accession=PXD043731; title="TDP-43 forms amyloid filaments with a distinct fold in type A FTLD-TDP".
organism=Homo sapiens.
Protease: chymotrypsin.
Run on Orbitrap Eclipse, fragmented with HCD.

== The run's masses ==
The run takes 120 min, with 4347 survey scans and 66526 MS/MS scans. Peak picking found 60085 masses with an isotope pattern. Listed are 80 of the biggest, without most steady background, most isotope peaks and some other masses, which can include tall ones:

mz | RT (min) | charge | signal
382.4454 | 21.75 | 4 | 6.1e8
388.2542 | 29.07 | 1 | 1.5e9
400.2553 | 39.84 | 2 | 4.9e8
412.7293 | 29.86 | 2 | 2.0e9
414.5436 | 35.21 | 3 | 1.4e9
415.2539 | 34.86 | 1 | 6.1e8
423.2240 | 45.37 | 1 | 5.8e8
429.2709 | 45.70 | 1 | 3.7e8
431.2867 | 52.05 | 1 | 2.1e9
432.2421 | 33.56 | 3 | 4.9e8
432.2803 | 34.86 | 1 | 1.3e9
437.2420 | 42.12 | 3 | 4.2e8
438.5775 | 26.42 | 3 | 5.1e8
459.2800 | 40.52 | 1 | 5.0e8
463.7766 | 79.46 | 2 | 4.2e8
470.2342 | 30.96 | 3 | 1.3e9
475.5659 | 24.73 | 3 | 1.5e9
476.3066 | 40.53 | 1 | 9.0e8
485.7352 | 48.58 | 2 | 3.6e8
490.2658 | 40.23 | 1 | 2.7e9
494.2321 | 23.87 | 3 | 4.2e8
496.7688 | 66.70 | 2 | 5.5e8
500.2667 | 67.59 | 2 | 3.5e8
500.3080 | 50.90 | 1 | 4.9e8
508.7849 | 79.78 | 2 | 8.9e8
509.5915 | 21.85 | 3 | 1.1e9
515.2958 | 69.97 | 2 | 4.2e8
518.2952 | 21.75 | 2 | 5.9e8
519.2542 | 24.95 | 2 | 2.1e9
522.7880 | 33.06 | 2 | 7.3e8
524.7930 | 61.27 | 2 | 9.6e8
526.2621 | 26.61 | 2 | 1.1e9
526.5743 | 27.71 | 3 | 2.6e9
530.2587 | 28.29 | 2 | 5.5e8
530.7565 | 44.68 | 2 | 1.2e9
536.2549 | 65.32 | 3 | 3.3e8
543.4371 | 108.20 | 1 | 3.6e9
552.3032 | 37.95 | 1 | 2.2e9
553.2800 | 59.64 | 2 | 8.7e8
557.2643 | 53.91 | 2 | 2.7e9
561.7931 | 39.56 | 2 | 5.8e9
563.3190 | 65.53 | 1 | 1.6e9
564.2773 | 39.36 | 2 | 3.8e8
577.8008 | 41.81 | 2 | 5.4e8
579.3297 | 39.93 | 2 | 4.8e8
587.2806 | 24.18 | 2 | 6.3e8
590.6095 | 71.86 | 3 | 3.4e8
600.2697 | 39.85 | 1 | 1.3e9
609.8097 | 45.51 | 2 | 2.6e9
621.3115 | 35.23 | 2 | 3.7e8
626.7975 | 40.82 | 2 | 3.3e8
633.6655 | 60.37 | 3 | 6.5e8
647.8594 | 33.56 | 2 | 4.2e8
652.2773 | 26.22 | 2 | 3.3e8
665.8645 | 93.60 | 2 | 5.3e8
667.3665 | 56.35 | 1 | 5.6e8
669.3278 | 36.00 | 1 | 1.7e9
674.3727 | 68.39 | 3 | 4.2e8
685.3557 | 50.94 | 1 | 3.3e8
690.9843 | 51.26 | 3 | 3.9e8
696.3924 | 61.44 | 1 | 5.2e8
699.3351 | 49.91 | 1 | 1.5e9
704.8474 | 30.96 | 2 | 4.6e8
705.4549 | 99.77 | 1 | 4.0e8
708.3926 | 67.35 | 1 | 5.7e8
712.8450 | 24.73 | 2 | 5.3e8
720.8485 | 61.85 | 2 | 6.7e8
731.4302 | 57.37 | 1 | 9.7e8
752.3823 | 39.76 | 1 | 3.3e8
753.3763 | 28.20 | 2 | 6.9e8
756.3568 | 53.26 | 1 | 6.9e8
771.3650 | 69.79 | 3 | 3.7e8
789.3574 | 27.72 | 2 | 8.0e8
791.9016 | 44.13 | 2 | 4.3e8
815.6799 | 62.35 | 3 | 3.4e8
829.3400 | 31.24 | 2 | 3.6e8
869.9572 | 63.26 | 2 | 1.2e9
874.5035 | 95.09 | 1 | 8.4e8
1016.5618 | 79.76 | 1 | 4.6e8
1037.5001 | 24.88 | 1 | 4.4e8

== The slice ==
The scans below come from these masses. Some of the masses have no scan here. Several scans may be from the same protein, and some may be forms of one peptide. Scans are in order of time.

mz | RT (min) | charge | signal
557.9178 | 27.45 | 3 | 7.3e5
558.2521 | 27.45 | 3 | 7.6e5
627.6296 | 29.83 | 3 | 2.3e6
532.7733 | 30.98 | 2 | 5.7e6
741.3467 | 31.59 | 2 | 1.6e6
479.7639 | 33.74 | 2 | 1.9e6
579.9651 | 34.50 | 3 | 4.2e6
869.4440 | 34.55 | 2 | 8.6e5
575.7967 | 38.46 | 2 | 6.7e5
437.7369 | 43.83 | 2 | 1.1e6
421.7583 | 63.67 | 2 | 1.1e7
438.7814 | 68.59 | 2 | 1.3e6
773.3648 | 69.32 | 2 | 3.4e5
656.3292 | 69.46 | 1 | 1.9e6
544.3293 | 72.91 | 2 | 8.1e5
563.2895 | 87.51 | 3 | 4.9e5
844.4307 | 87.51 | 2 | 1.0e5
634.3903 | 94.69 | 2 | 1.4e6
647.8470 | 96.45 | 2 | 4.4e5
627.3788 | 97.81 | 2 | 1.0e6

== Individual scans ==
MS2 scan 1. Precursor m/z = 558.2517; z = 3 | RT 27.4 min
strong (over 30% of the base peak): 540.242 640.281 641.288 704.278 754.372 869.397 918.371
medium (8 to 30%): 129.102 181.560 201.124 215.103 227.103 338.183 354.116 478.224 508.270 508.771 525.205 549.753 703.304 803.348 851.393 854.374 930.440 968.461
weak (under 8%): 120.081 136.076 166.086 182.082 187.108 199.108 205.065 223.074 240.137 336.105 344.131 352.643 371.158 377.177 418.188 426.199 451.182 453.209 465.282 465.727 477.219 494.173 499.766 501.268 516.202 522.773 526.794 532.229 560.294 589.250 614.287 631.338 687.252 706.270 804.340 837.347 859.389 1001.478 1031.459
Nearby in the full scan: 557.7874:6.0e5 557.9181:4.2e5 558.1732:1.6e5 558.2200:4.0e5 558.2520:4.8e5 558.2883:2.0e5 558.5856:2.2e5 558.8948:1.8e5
Fragment assignments: 136.076 (imm(Y)), 182.082 (y1), 187.108 (int(DV-28)), 215.103 (int(DV)), 338.183 (y2), 344.131 (b6-17(2+)), 352.643 (b6(2+)), 418.188 (b3), 426.199 (y7-18(2+)), 451.182 (b8-17(2+)), 453.209 (y3), 532.229 (b4), 540.242 (y4), 589.250 (b5), 640.281 (b6-64), 641.288 (y5), 687.252 (b6-17), 704.278 (b6), 754.372 (y6), 803.348 (b7), 851.393 (y7-18), 854.374 (b8-64), 869.397 (y7), 918.371 (b8), 968.461 (y8), 1031.459 (b9)
Candidates:
#1 RM(ox)NNGDVDLTSDRY at M+1 [0.99]
Source protein: Contactin-1 (CNTN1, Q12860)

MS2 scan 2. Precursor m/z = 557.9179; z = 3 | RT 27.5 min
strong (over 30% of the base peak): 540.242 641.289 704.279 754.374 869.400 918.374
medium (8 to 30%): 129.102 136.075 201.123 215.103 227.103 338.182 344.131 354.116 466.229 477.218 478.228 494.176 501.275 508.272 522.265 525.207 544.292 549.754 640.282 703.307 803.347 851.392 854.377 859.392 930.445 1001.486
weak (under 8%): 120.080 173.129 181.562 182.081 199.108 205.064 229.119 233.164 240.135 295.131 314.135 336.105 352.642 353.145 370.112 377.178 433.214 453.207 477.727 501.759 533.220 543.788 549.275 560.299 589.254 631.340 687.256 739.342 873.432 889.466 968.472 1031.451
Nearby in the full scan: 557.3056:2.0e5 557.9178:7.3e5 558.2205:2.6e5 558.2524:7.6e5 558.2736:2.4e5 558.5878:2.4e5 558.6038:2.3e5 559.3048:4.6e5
Fragment assignments: 136.075 (imm(Y)), 182.081 (y1), 201.123 (int(DL-28)), 215.103 (int(DV)), 229.119 (int(DL)), 295.131 (b5(2+)), 338.182 (y2), 344.131 (b6-17(2+)), 352.642 (b6(2+)), 453.207 (y3), 540.242 (y4), 589.254 (b5), 640.282 (b6-64), 641.289 (y5), 687.256 (b6-17), 704.279 (b6), 754.374 (y6), 803.347 (b7), 851.392 (y7-18), 854.377 (b8-64), 869.400 (y7), 918.374 (b8), 968.472 (y8), 1031.451 (b9)
Candidates:
#1 RM(ox)NNGDVDLTSDRY [0.99]
Source protein: Contactin-1 (CNTN1, Q12860)

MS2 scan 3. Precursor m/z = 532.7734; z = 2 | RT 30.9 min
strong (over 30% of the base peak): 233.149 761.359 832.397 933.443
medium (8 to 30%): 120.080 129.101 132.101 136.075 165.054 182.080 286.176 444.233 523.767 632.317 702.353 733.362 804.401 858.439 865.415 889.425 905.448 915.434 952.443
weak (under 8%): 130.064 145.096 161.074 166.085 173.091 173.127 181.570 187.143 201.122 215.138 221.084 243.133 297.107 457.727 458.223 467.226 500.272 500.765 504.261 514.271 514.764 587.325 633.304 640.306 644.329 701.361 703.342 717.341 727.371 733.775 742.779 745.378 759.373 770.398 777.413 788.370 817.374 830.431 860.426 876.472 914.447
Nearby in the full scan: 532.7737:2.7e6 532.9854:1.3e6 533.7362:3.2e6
Fragment assignments: 132.101 (y1), 145.096 (int(AT-28)), 161.074 (a2), 173.091 (int(AT)), 215.138 (y2-18), 233.149 (y2), 286.176 (y3-18), 444.233 (b4), 458.223 (b9-18(2+)), 467.226 (b9(2+)), 504.261 (y9(2+)), 523.767 (p-18(2+)), 632.317 (b6), 733.362 (a7), 761.359 (b7), 777.413 (y7), 804.401 (a8), 832.397 (b8), 876.472 (y8), 905.448 (a9), 915.434 (b9-18), 933.443 (b9)
Candidates:
#1 GMVRSTEATL [0.99]
Source protein: Contactin-1 (CNTN1, Q12860)

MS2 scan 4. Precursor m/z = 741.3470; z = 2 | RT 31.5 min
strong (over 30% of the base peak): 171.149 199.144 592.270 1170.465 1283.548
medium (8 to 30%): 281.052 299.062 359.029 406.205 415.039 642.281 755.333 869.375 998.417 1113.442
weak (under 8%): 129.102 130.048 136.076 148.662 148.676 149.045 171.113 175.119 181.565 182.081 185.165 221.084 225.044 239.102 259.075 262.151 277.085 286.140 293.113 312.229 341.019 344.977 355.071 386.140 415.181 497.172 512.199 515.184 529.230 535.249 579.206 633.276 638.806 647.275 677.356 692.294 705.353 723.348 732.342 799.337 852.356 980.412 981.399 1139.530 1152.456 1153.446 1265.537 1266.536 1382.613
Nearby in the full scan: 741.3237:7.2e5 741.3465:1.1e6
Fragment assignments: 136.076 (imm(Y)), 171.113 (int(IG)), 171.149 (a2), 175.119 (y1), 199.144 (b2), 262.151 (y2), 286.140 (int(IGD)), 312.229 (b3), 406.205 (y4), 415.181 (int(IGDE)), 535.249 (y5), 592.270 (y6), 633.276 (y12-18(2+)), 642.281 (y12(2+)), 732.342 (p-18(2+)), 755.333 (y7), 852.356 (y8-17), 869.375 (y8), 980.412 (y9-18), 981.399 (y9-17), 998.417 (y9), 1113.442 (y10), 1152.456 (y11-18), 1153.446 (y11-17), 1170.465 (y11), 1265.537 (y12-18), 1266.536 (y12-17), 1283.548 (y12), 1382.613 (y13)
Candidates:
#1 VVIGDENYGEGSSR [0.99]
Source protein: Aconitate hydratase, mitochondrial (ACO2, Q99798)

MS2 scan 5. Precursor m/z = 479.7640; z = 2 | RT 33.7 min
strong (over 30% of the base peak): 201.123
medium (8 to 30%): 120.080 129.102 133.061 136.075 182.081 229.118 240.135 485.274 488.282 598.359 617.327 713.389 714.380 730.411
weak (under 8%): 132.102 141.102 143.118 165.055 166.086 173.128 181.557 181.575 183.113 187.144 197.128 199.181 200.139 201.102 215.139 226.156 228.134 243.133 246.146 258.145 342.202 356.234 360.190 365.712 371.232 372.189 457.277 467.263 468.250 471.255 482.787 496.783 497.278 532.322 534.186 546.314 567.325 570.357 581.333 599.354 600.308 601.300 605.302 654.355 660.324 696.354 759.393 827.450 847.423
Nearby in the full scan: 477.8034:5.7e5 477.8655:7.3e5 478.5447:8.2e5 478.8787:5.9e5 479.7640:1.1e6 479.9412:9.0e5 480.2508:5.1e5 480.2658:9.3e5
Fragment assignments: 133.061 (y1), 201.123 (a2), 215.139 (int(LE-28)), 228.134 (y2-18), 229.118 (b2), 240.135 (int(EK-18)), 243.133 (int(LE)), 246.146 (y2), 258.145 (int(EK)), 342.202 (b3), 360.190 (y3), 365.712 (y6(2+)), 371.232 (int(LEK)), 372.189 (int(EKN)), 471.255 (p-17(2+)), 485.274 (int(LEKN)), 488.282 (y4), 581.333 (b5-18), 600.308 (y5-17), 617.327 (y5), 696.354 (b6-17), 713.389 (b6), 730.411 (y6)
Candidates:
#1 DLLEKNIN [0.99]
Source protein: Aconitate hydratase, mitochondrial (ACO2, Q99798)

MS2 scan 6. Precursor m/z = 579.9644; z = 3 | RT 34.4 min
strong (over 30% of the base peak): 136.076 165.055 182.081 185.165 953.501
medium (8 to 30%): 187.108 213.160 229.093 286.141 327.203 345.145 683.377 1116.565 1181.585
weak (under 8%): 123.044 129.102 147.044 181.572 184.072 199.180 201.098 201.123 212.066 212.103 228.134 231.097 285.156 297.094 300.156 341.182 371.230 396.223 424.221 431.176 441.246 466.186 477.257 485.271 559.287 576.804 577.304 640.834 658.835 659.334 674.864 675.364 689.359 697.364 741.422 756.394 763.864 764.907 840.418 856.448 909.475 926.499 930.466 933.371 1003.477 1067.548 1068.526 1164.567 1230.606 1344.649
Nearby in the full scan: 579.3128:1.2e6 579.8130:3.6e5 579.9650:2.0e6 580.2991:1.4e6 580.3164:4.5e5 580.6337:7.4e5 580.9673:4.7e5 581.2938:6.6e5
Fragment assignments: 136.076 (imm(Y)), 182.081 (y1), 185.165 (a2), 201.098 (int(NN-28)), 212.103 (int(NP)), 213.160 (b2), 228.134 (int(IN)), 229.093 (int(NN)), 327.203 (b3), 341.182 (int(PDK)), 345.145 (y2), 424.221 (b4-17), 441.246 (b4), 576.804 (b10(2+)), 640.834 (b12(2+)), 909.475 (b8), 1067.548 (y9-18), 1068.526 (y9-17)
Candidates:
#1 VINNPDKQKDAGIYY [0.99]
Source protein: Contactin-1 (CNTN1, Q12860)

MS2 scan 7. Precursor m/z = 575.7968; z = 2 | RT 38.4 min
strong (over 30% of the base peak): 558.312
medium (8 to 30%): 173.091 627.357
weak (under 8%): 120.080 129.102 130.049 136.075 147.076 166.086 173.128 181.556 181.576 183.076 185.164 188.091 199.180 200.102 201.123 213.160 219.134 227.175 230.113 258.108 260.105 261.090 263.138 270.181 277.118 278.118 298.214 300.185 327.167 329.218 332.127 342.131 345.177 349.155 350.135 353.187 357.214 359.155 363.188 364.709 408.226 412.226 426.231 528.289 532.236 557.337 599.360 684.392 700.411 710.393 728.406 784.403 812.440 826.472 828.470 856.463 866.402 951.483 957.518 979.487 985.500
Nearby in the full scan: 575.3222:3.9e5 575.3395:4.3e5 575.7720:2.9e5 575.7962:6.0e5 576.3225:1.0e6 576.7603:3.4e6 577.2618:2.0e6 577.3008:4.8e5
Fragment assignments: 120.080 (imm(F)), 166.086 (y1), 277.118 (y2-18), 364.709 (b7(2+)), 528.289 (b5), 599.360 (a6), 627.357 (b6), 700.411 (a7), 710.393 (b7-18), 728.406 (b7), 828.470 (a8), 856.463 (b8), 985.500 (b9)
Candidates:
#1 SVRNAVTQEF [0.99]
Source protein: Aconitate hydratase, mitochondrial (ACO2, Q99798)

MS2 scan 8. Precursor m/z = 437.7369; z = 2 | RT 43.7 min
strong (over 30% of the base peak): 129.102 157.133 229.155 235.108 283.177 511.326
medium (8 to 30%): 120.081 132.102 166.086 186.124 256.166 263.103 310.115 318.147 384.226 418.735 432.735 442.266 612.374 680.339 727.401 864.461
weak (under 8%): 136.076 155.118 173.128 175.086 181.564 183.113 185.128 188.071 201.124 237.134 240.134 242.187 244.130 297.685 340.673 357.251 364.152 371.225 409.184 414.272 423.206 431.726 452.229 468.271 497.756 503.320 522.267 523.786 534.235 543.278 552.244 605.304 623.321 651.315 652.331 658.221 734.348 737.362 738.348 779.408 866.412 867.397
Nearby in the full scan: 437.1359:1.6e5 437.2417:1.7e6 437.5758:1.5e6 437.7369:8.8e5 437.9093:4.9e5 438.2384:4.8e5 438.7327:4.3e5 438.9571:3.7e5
Fragment assignments: 120.081 (imm(F)), 132.102 (y1), 229.155 (y2), 235.108 (a2), 256.166 (y5(2+)), 263.103 (b2), 283.177 (int(PGK)), 297.685 (y6-18(2+)), 357.251 (y3), 364.152 (b3), 384.226 (int(TPGK)), 414.272 (y4), 511.326 (y5), 612.374 (y6)
Candidates:
#1 DFTPGKPL [0.99]
Source protein: Aconitate hydratase, mitochondrial (ACO2, Q99798)

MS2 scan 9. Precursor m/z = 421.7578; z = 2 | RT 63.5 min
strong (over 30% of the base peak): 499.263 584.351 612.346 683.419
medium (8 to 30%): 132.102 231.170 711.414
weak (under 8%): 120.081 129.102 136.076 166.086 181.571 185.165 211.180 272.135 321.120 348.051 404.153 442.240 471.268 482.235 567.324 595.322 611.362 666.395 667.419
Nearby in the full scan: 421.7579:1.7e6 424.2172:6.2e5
Fragment assignments: 132.102 (y1), 231.170 (y2), 272.135 (b2), 442.240 (b4), 471.268 (a5), 482.235 (b5-17), 499.263 (b5), 584.351 (a6), 595.322 (b6-17), 612.346 (b6), 683.419 (a7), 711.414 (b7)
Candidates:
#1 RDLGGIVL [0.95]
Source protein: Aconitate hydratase, mitochondrial (ACO2, Q99798)

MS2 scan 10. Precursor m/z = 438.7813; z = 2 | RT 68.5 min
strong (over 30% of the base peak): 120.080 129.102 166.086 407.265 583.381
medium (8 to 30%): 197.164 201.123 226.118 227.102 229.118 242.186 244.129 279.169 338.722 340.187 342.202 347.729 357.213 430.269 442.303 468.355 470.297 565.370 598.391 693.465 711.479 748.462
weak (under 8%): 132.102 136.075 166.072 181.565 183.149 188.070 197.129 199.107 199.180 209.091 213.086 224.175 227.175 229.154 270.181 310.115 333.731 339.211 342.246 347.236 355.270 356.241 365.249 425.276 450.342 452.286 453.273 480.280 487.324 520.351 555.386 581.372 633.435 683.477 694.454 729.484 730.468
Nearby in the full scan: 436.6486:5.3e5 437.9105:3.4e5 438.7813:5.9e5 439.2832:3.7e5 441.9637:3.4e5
Fragment assignments: 120.080 (imm(F)), 166.086 (y1), 199.180 (int(LL-28)), 201.123 (int(DL-28)), 226.118 (b2-18), 227.102 (b2-17), 227.175 (int(LL)), 229.118 (int(DL)), 242.186 (int(LK)), 244.129 (b2), 279.169 (y2), 340.187 (b3-17), 342.202 (int(DLL)), 347.236 (b6-18(2+)), 347.729 (b6-17(2+)), 355.270 (int(LLK)), 356.241 (b6(2+)), 357.213 (b3), 407.265 (y3), 430.269 (p-17(2+)), 442.303 (a4), 452.286 (b4-18), 453.273 (b4-17), 468.355 (int(LLKL)), 470.297 (b4), 520.351 (y4), 581.372 (b5-17), 598.391 (b5), 633.435 (y5), 683.477 (a6), 693.465 (b6-18), 694.454 (b6-17), 711.479 (b6), 748.462 (y6)
Candidates:
#1 KDLLKLF [0.35]
#2 KDLIKLF [0.30]
#3 KDILKLF [0.30]
Source protein: 26S proteasome non-ATPase regulatory subunit 12 (PSMD12, O00232) (or a close relative)

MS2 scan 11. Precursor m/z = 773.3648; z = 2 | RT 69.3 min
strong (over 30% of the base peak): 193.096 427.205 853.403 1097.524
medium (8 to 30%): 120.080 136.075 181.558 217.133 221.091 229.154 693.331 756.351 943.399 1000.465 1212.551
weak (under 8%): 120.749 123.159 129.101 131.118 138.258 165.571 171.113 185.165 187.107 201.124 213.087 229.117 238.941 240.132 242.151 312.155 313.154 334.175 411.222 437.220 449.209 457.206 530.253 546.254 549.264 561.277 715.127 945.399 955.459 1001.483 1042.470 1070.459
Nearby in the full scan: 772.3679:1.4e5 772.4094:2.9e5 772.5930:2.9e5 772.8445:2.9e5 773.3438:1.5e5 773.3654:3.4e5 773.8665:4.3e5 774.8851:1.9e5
Fragment assignments: 120.080 (imm(F)), 136.075 (imm(Y)), 193.096 (a2), 201.124 (int(LD-28)), 213.087 (int(DP)), 221.091 (b2), 229.117 (int(LD)), 334.175 (b3), 427.205 (y7(2+)), 457.206 (int(DPFP)), 530.253 (y4), 546.254 (b5), 549.264 (y9(2+)), 756.351 (y6), 853.403 (y7), 1000.465 (y8), 1097.524 (y9), 1212.551 (y10)
Candidates:
#1 GYLDPFPPEERPE [0.99]
Source protein: Contactin-1 (CNTN1, Q12860)

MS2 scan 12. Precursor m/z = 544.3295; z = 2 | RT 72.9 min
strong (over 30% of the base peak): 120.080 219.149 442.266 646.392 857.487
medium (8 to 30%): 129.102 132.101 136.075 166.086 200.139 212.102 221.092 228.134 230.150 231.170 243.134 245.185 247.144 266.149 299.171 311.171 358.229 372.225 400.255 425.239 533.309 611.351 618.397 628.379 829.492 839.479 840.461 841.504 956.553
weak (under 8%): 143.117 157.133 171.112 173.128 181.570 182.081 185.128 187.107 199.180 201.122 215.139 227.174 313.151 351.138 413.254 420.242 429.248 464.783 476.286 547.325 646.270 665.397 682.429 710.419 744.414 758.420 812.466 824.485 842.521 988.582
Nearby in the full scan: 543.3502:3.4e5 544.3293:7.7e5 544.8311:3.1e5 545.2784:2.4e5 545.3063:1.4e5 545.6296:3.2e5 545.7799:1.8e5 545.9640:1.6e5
Fragment assignments: 120.080 (imm(F)), 132.101 (y1), 143.117 (int(GI-28)), 171.112 (int(GI)), 212.102 (int(PN)), 219.149 (a2), 230.150 (int(TK)), 231.170 (y2), 247.144 (b2), 311.171 (int(PNV)), 372.225 (b7(2+)), 400.255 (int(TKGI)), 420.242 (b8-18(2+)), 425.239 (y4-17), 429.248 (b8(2+)), 442.266 (y4), 476.286 (b4), 533.309 (b5), 618.397 (a6), 628.379 (b6-18), 646.392 (b6), 824.485 (y8-17), 829.492 (a8), 839.479 (b8-18), 840.461 (b8-17), 857.487 (b8), 956.553 (b9), 988.582 (y9)
Candidates:
#1 VFTKGIPNVL [0.99]
Source protein: Cytochrome b-c1 complex subunit 8 (UQCRQ, O14949)

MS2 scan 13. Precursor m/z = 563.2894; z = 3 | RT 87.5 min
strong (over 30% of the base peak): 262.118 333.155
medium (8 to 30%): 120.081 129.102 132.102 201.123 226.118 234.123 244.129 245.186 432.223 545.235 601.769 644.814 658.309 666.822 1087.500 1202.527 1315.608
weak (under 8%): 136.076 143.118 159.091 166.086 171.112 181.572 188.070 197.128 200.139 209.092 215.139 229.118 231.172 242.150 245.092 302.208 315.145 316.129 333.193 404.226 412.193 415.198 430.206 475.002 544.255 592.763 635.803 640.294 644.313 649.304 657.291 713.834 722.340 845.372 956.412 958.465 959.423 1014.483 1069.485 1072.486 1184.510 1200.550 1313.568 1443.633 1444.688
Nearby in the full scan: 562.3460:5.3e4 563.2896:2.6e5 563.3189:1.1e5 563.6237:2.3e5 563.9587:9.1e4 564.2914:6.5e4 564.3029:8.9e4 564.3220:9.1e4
Fragment assignments: 132.102 (y1), 159.091 (imm(W)), 226.118 (b2-18), 244.129 (b2), 245.186 (y2), 412.193 (b3-18), 430.206 (b3), 544.255 (b9(2+)), 545.235 (b4), 592.763 (b10-18(2+)), 601.769 (b10(2+)), 649.304 (b11-18(2+)), 658.309 (b11(2+)), 713.834 (b12-17(2+)), 722.340 (b12(2+)), 845.372 (b7), 958.465 (b8), 1069.485 (b9-18), 1087.500 (b9), 1184.510 (b10-18), 1202.527 (b10), 1315.608 (b11)
Candidates:
#1 DKWDGKDLEDLQIL [0.99]
Source protein: Aconitate hydratase, mitochondrial (ACO2, Q99798)

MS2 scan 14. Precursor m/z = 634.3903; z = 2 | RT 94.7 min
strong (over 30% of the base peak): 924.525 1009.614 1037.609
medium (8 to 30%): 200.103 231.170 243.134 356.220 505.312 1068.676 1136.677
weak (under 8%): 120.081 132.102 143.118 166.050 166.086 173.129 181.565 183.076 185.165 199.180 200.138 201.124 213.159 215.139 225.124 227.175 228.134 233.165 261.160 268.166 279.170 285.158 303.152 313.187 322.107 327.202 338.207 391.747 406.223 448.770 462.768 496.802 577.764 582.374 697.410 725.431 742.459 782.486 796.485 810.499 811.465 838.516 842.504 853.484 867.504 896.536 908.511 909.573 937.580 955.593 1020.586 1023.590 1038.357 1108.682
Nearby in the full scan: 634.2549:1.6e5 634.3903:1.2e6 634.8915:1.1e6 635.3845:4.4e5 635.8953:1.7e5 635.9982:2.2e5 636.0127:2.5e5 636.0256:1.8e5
Against scan 9, this peptide measures about 425.27 Da heavier. The peaks in common include that scan's y1 and y2. Shifted by that mass: that scan's b4 to 867.504 (b8 here), b5 to 924.525 (b9 here), b6 to 1037.609 (b10 here), b7 to 1136.677 (b11 here).
Fragment assignments: 132.102 (y1), 183.076 (b2-17), 199.180 (int(IL-28)), 200.103 (b2), 213.159 (y2-18), 227.175 (int(IL)), 228.134 (int(LGG)), 231.170 (y2), 313.187 (b3), 327.202 (int(GGIV)), 462.768 (b9(2+)), 582.374 (b5), 842.504 (y8), 867.504 (b8), 896.536 (a9), 924.525 (b9), 937.580 (y9-18), 955.593 (y9), 1009.614 (a10), 1020.586 (b10-17), 1037.609 (b10), 1068.676 (y10), 1108.682 (a11), 1136.677 (b11)
Candidates:
#1 AQILRDLGGIVL [0.99]
Source protein: Aconitate hydratase, mitochondrial (ACO2, Q99798)

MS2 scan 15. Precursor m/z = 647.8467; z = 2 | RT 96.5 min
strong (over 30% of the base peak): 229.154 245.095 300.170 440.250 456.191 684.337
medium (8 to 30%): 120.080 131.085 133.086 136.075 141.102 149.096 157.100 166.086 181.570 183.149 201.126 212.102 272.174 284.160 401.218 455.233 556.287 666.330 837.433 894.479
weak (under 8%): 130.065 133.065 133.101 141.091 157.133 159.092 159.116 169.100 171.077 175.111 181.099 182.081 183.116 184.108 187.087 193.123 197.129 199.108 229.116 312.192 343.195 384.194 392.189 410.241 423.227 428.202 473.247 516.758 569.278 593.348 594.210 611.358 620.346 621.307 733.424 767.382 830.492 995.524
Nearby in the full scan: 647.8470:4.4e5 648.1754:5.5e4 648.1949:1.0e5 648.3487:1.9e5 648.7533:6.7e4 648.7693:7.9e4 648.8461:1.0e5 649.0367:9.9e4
Fragment assignments: 159.092 (imm(W)), 229.154 (y2), 272.174 (a2), 300.170 (b2), 312.192 (int(TPL)), 343.195 (y3), 401.218 (b3), 423.227 (y4-17), 440.250 (y4), 455.233 (int(PLPM(ox))), 456.191 (int(PM(ox)PN)), 593.348 (b5-18), 611.358 (b5), 666.330 (int(PLPM(ox)PN)), 684.337 (y6), 733.424 (y7-64), 837.433 (b7-18), 894.479 (y8), 995.524 (y9)
Candidates:
#1 LWTPLPM(ox)PNPL [0.99]
Source protein: NADH-ubiquinone oxidoreductase chain 1 (MT-ND1, P03886)

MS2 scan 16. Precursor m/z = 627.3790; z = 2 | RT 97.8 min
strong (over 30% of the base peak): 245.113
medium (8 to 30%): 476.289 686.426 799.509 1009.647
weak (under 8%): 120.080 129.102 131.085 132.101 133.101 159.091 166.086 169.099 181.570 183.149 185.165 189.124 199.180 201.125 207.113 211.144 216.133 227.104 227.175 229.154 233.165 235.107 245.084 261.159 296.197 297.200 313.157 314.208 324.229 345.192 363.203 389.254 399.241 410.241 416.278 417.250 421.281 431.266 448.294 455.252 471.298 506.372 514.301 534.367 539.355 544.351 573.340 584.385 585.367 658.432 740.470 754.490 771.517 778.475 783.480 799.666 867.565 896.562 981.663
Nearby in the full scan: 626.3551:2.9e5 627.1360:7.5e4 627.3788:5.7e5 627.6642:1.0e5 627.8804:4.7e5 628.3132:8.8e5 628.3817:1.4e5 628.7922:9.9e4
Fragment assignments: 120.080 (imm(F)), 183.149 (int(IP-28)), 199.180 (int(LI-28)), 211.144 (int(IP)), 216.133 (b2), 227.104 (y2-18), 227.175 (int(LI)), 233.165 (int(FI-28)), 245.113 (y2), 261.159 (int(FI)), 324.229 (int(IPL)), 345.192 (b3-18), 363.203 (b3), 389.254 (int(KFI)), 421.281 (int(PLIP)), 448.294 (a4), 455.252 (y4), 471.298 (int(FIPL)), 476.289 (b4), 534.367 (int(PLIPI)), 573.340 (b5), 658.432 (a6), 686.426 (b6), 771.517 (a7), 778.475 (y7), 799.509 (b7), 896.562 (b8), 1009.647 (b9)
Candidates:
#1 SKFIPLIPIPE [0.99]
Source protein: Contactin-1 (CNTN1, Q12860)

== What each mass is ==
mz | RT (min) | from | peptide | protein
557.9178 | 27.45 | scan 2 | RM(ox)NNGDVDLTSDRY | CNTN1
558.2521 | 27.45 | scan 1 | RM(ox)NNGDVDLTSDRY at M+1 | CNTN1
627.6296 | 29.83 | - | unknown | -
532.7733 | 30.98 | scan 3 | GMVRSTEATL | CNTN1
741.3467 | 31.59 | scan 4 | VVIGDENYGEGSSR | ACO2
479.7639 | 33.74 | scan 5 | DLLEKNIN | ACO2
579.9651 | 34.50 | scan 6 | VINNPDKQKDAGIYY | CNTN1
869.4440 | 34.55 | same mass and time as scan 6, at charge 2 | VINNPDKQKDAGIYY | CNTN1
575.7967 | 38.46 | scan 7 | SVRNAVTQEF | ACO2
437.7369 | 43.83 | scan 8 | DFTPGKPL | ACO2
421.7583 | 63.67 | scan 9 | RDLGGIVL | ACO2
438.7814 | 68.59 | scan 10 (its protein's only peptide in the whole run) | KDLLKLF (I or L uncertain) | PSMD12 (or a close relative) (rests on one peptide)
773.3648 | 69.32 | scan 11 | GYLDPFPPEERPE | CNTN1
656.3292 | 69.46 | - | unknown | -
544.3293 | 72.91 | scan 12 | VFTKGIPNVL | UQCRQ
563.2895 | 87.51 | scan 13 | DKWDGKDLEDLQIL | ACO2
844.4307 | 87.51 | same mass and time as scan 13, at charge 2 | DKWDGKDLEDLQIL | ACO2
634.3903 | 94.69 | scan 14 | AQILRDLGGIVL | ACO2
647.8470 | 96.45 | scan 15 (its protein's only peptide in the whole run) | LWTPLPM(ox)PNPL | MT-ND1 (rests on one peptide)
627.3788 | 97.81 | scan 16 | SKFIPLIPIPE | CNTN1

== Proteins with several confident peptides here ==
- Scans 1, 2, 3, 6, 11 and 16: 5 peptides of Contactin-1 (CNTN1, Q12860). These scans cover residues 78-91, 99-113, 121-130, 133-145 and 224-234 of its 1018 residues.
- Scans 4, 5, 7, 8, 9, 13 and 14: 7 peptides of Aconitate hydratase, mitochondrial (ACO2, Q99798). These scans cover residues 46-53, 433-444, 572-585, 631-640, 658-671 and 731-738 of its 780 residues.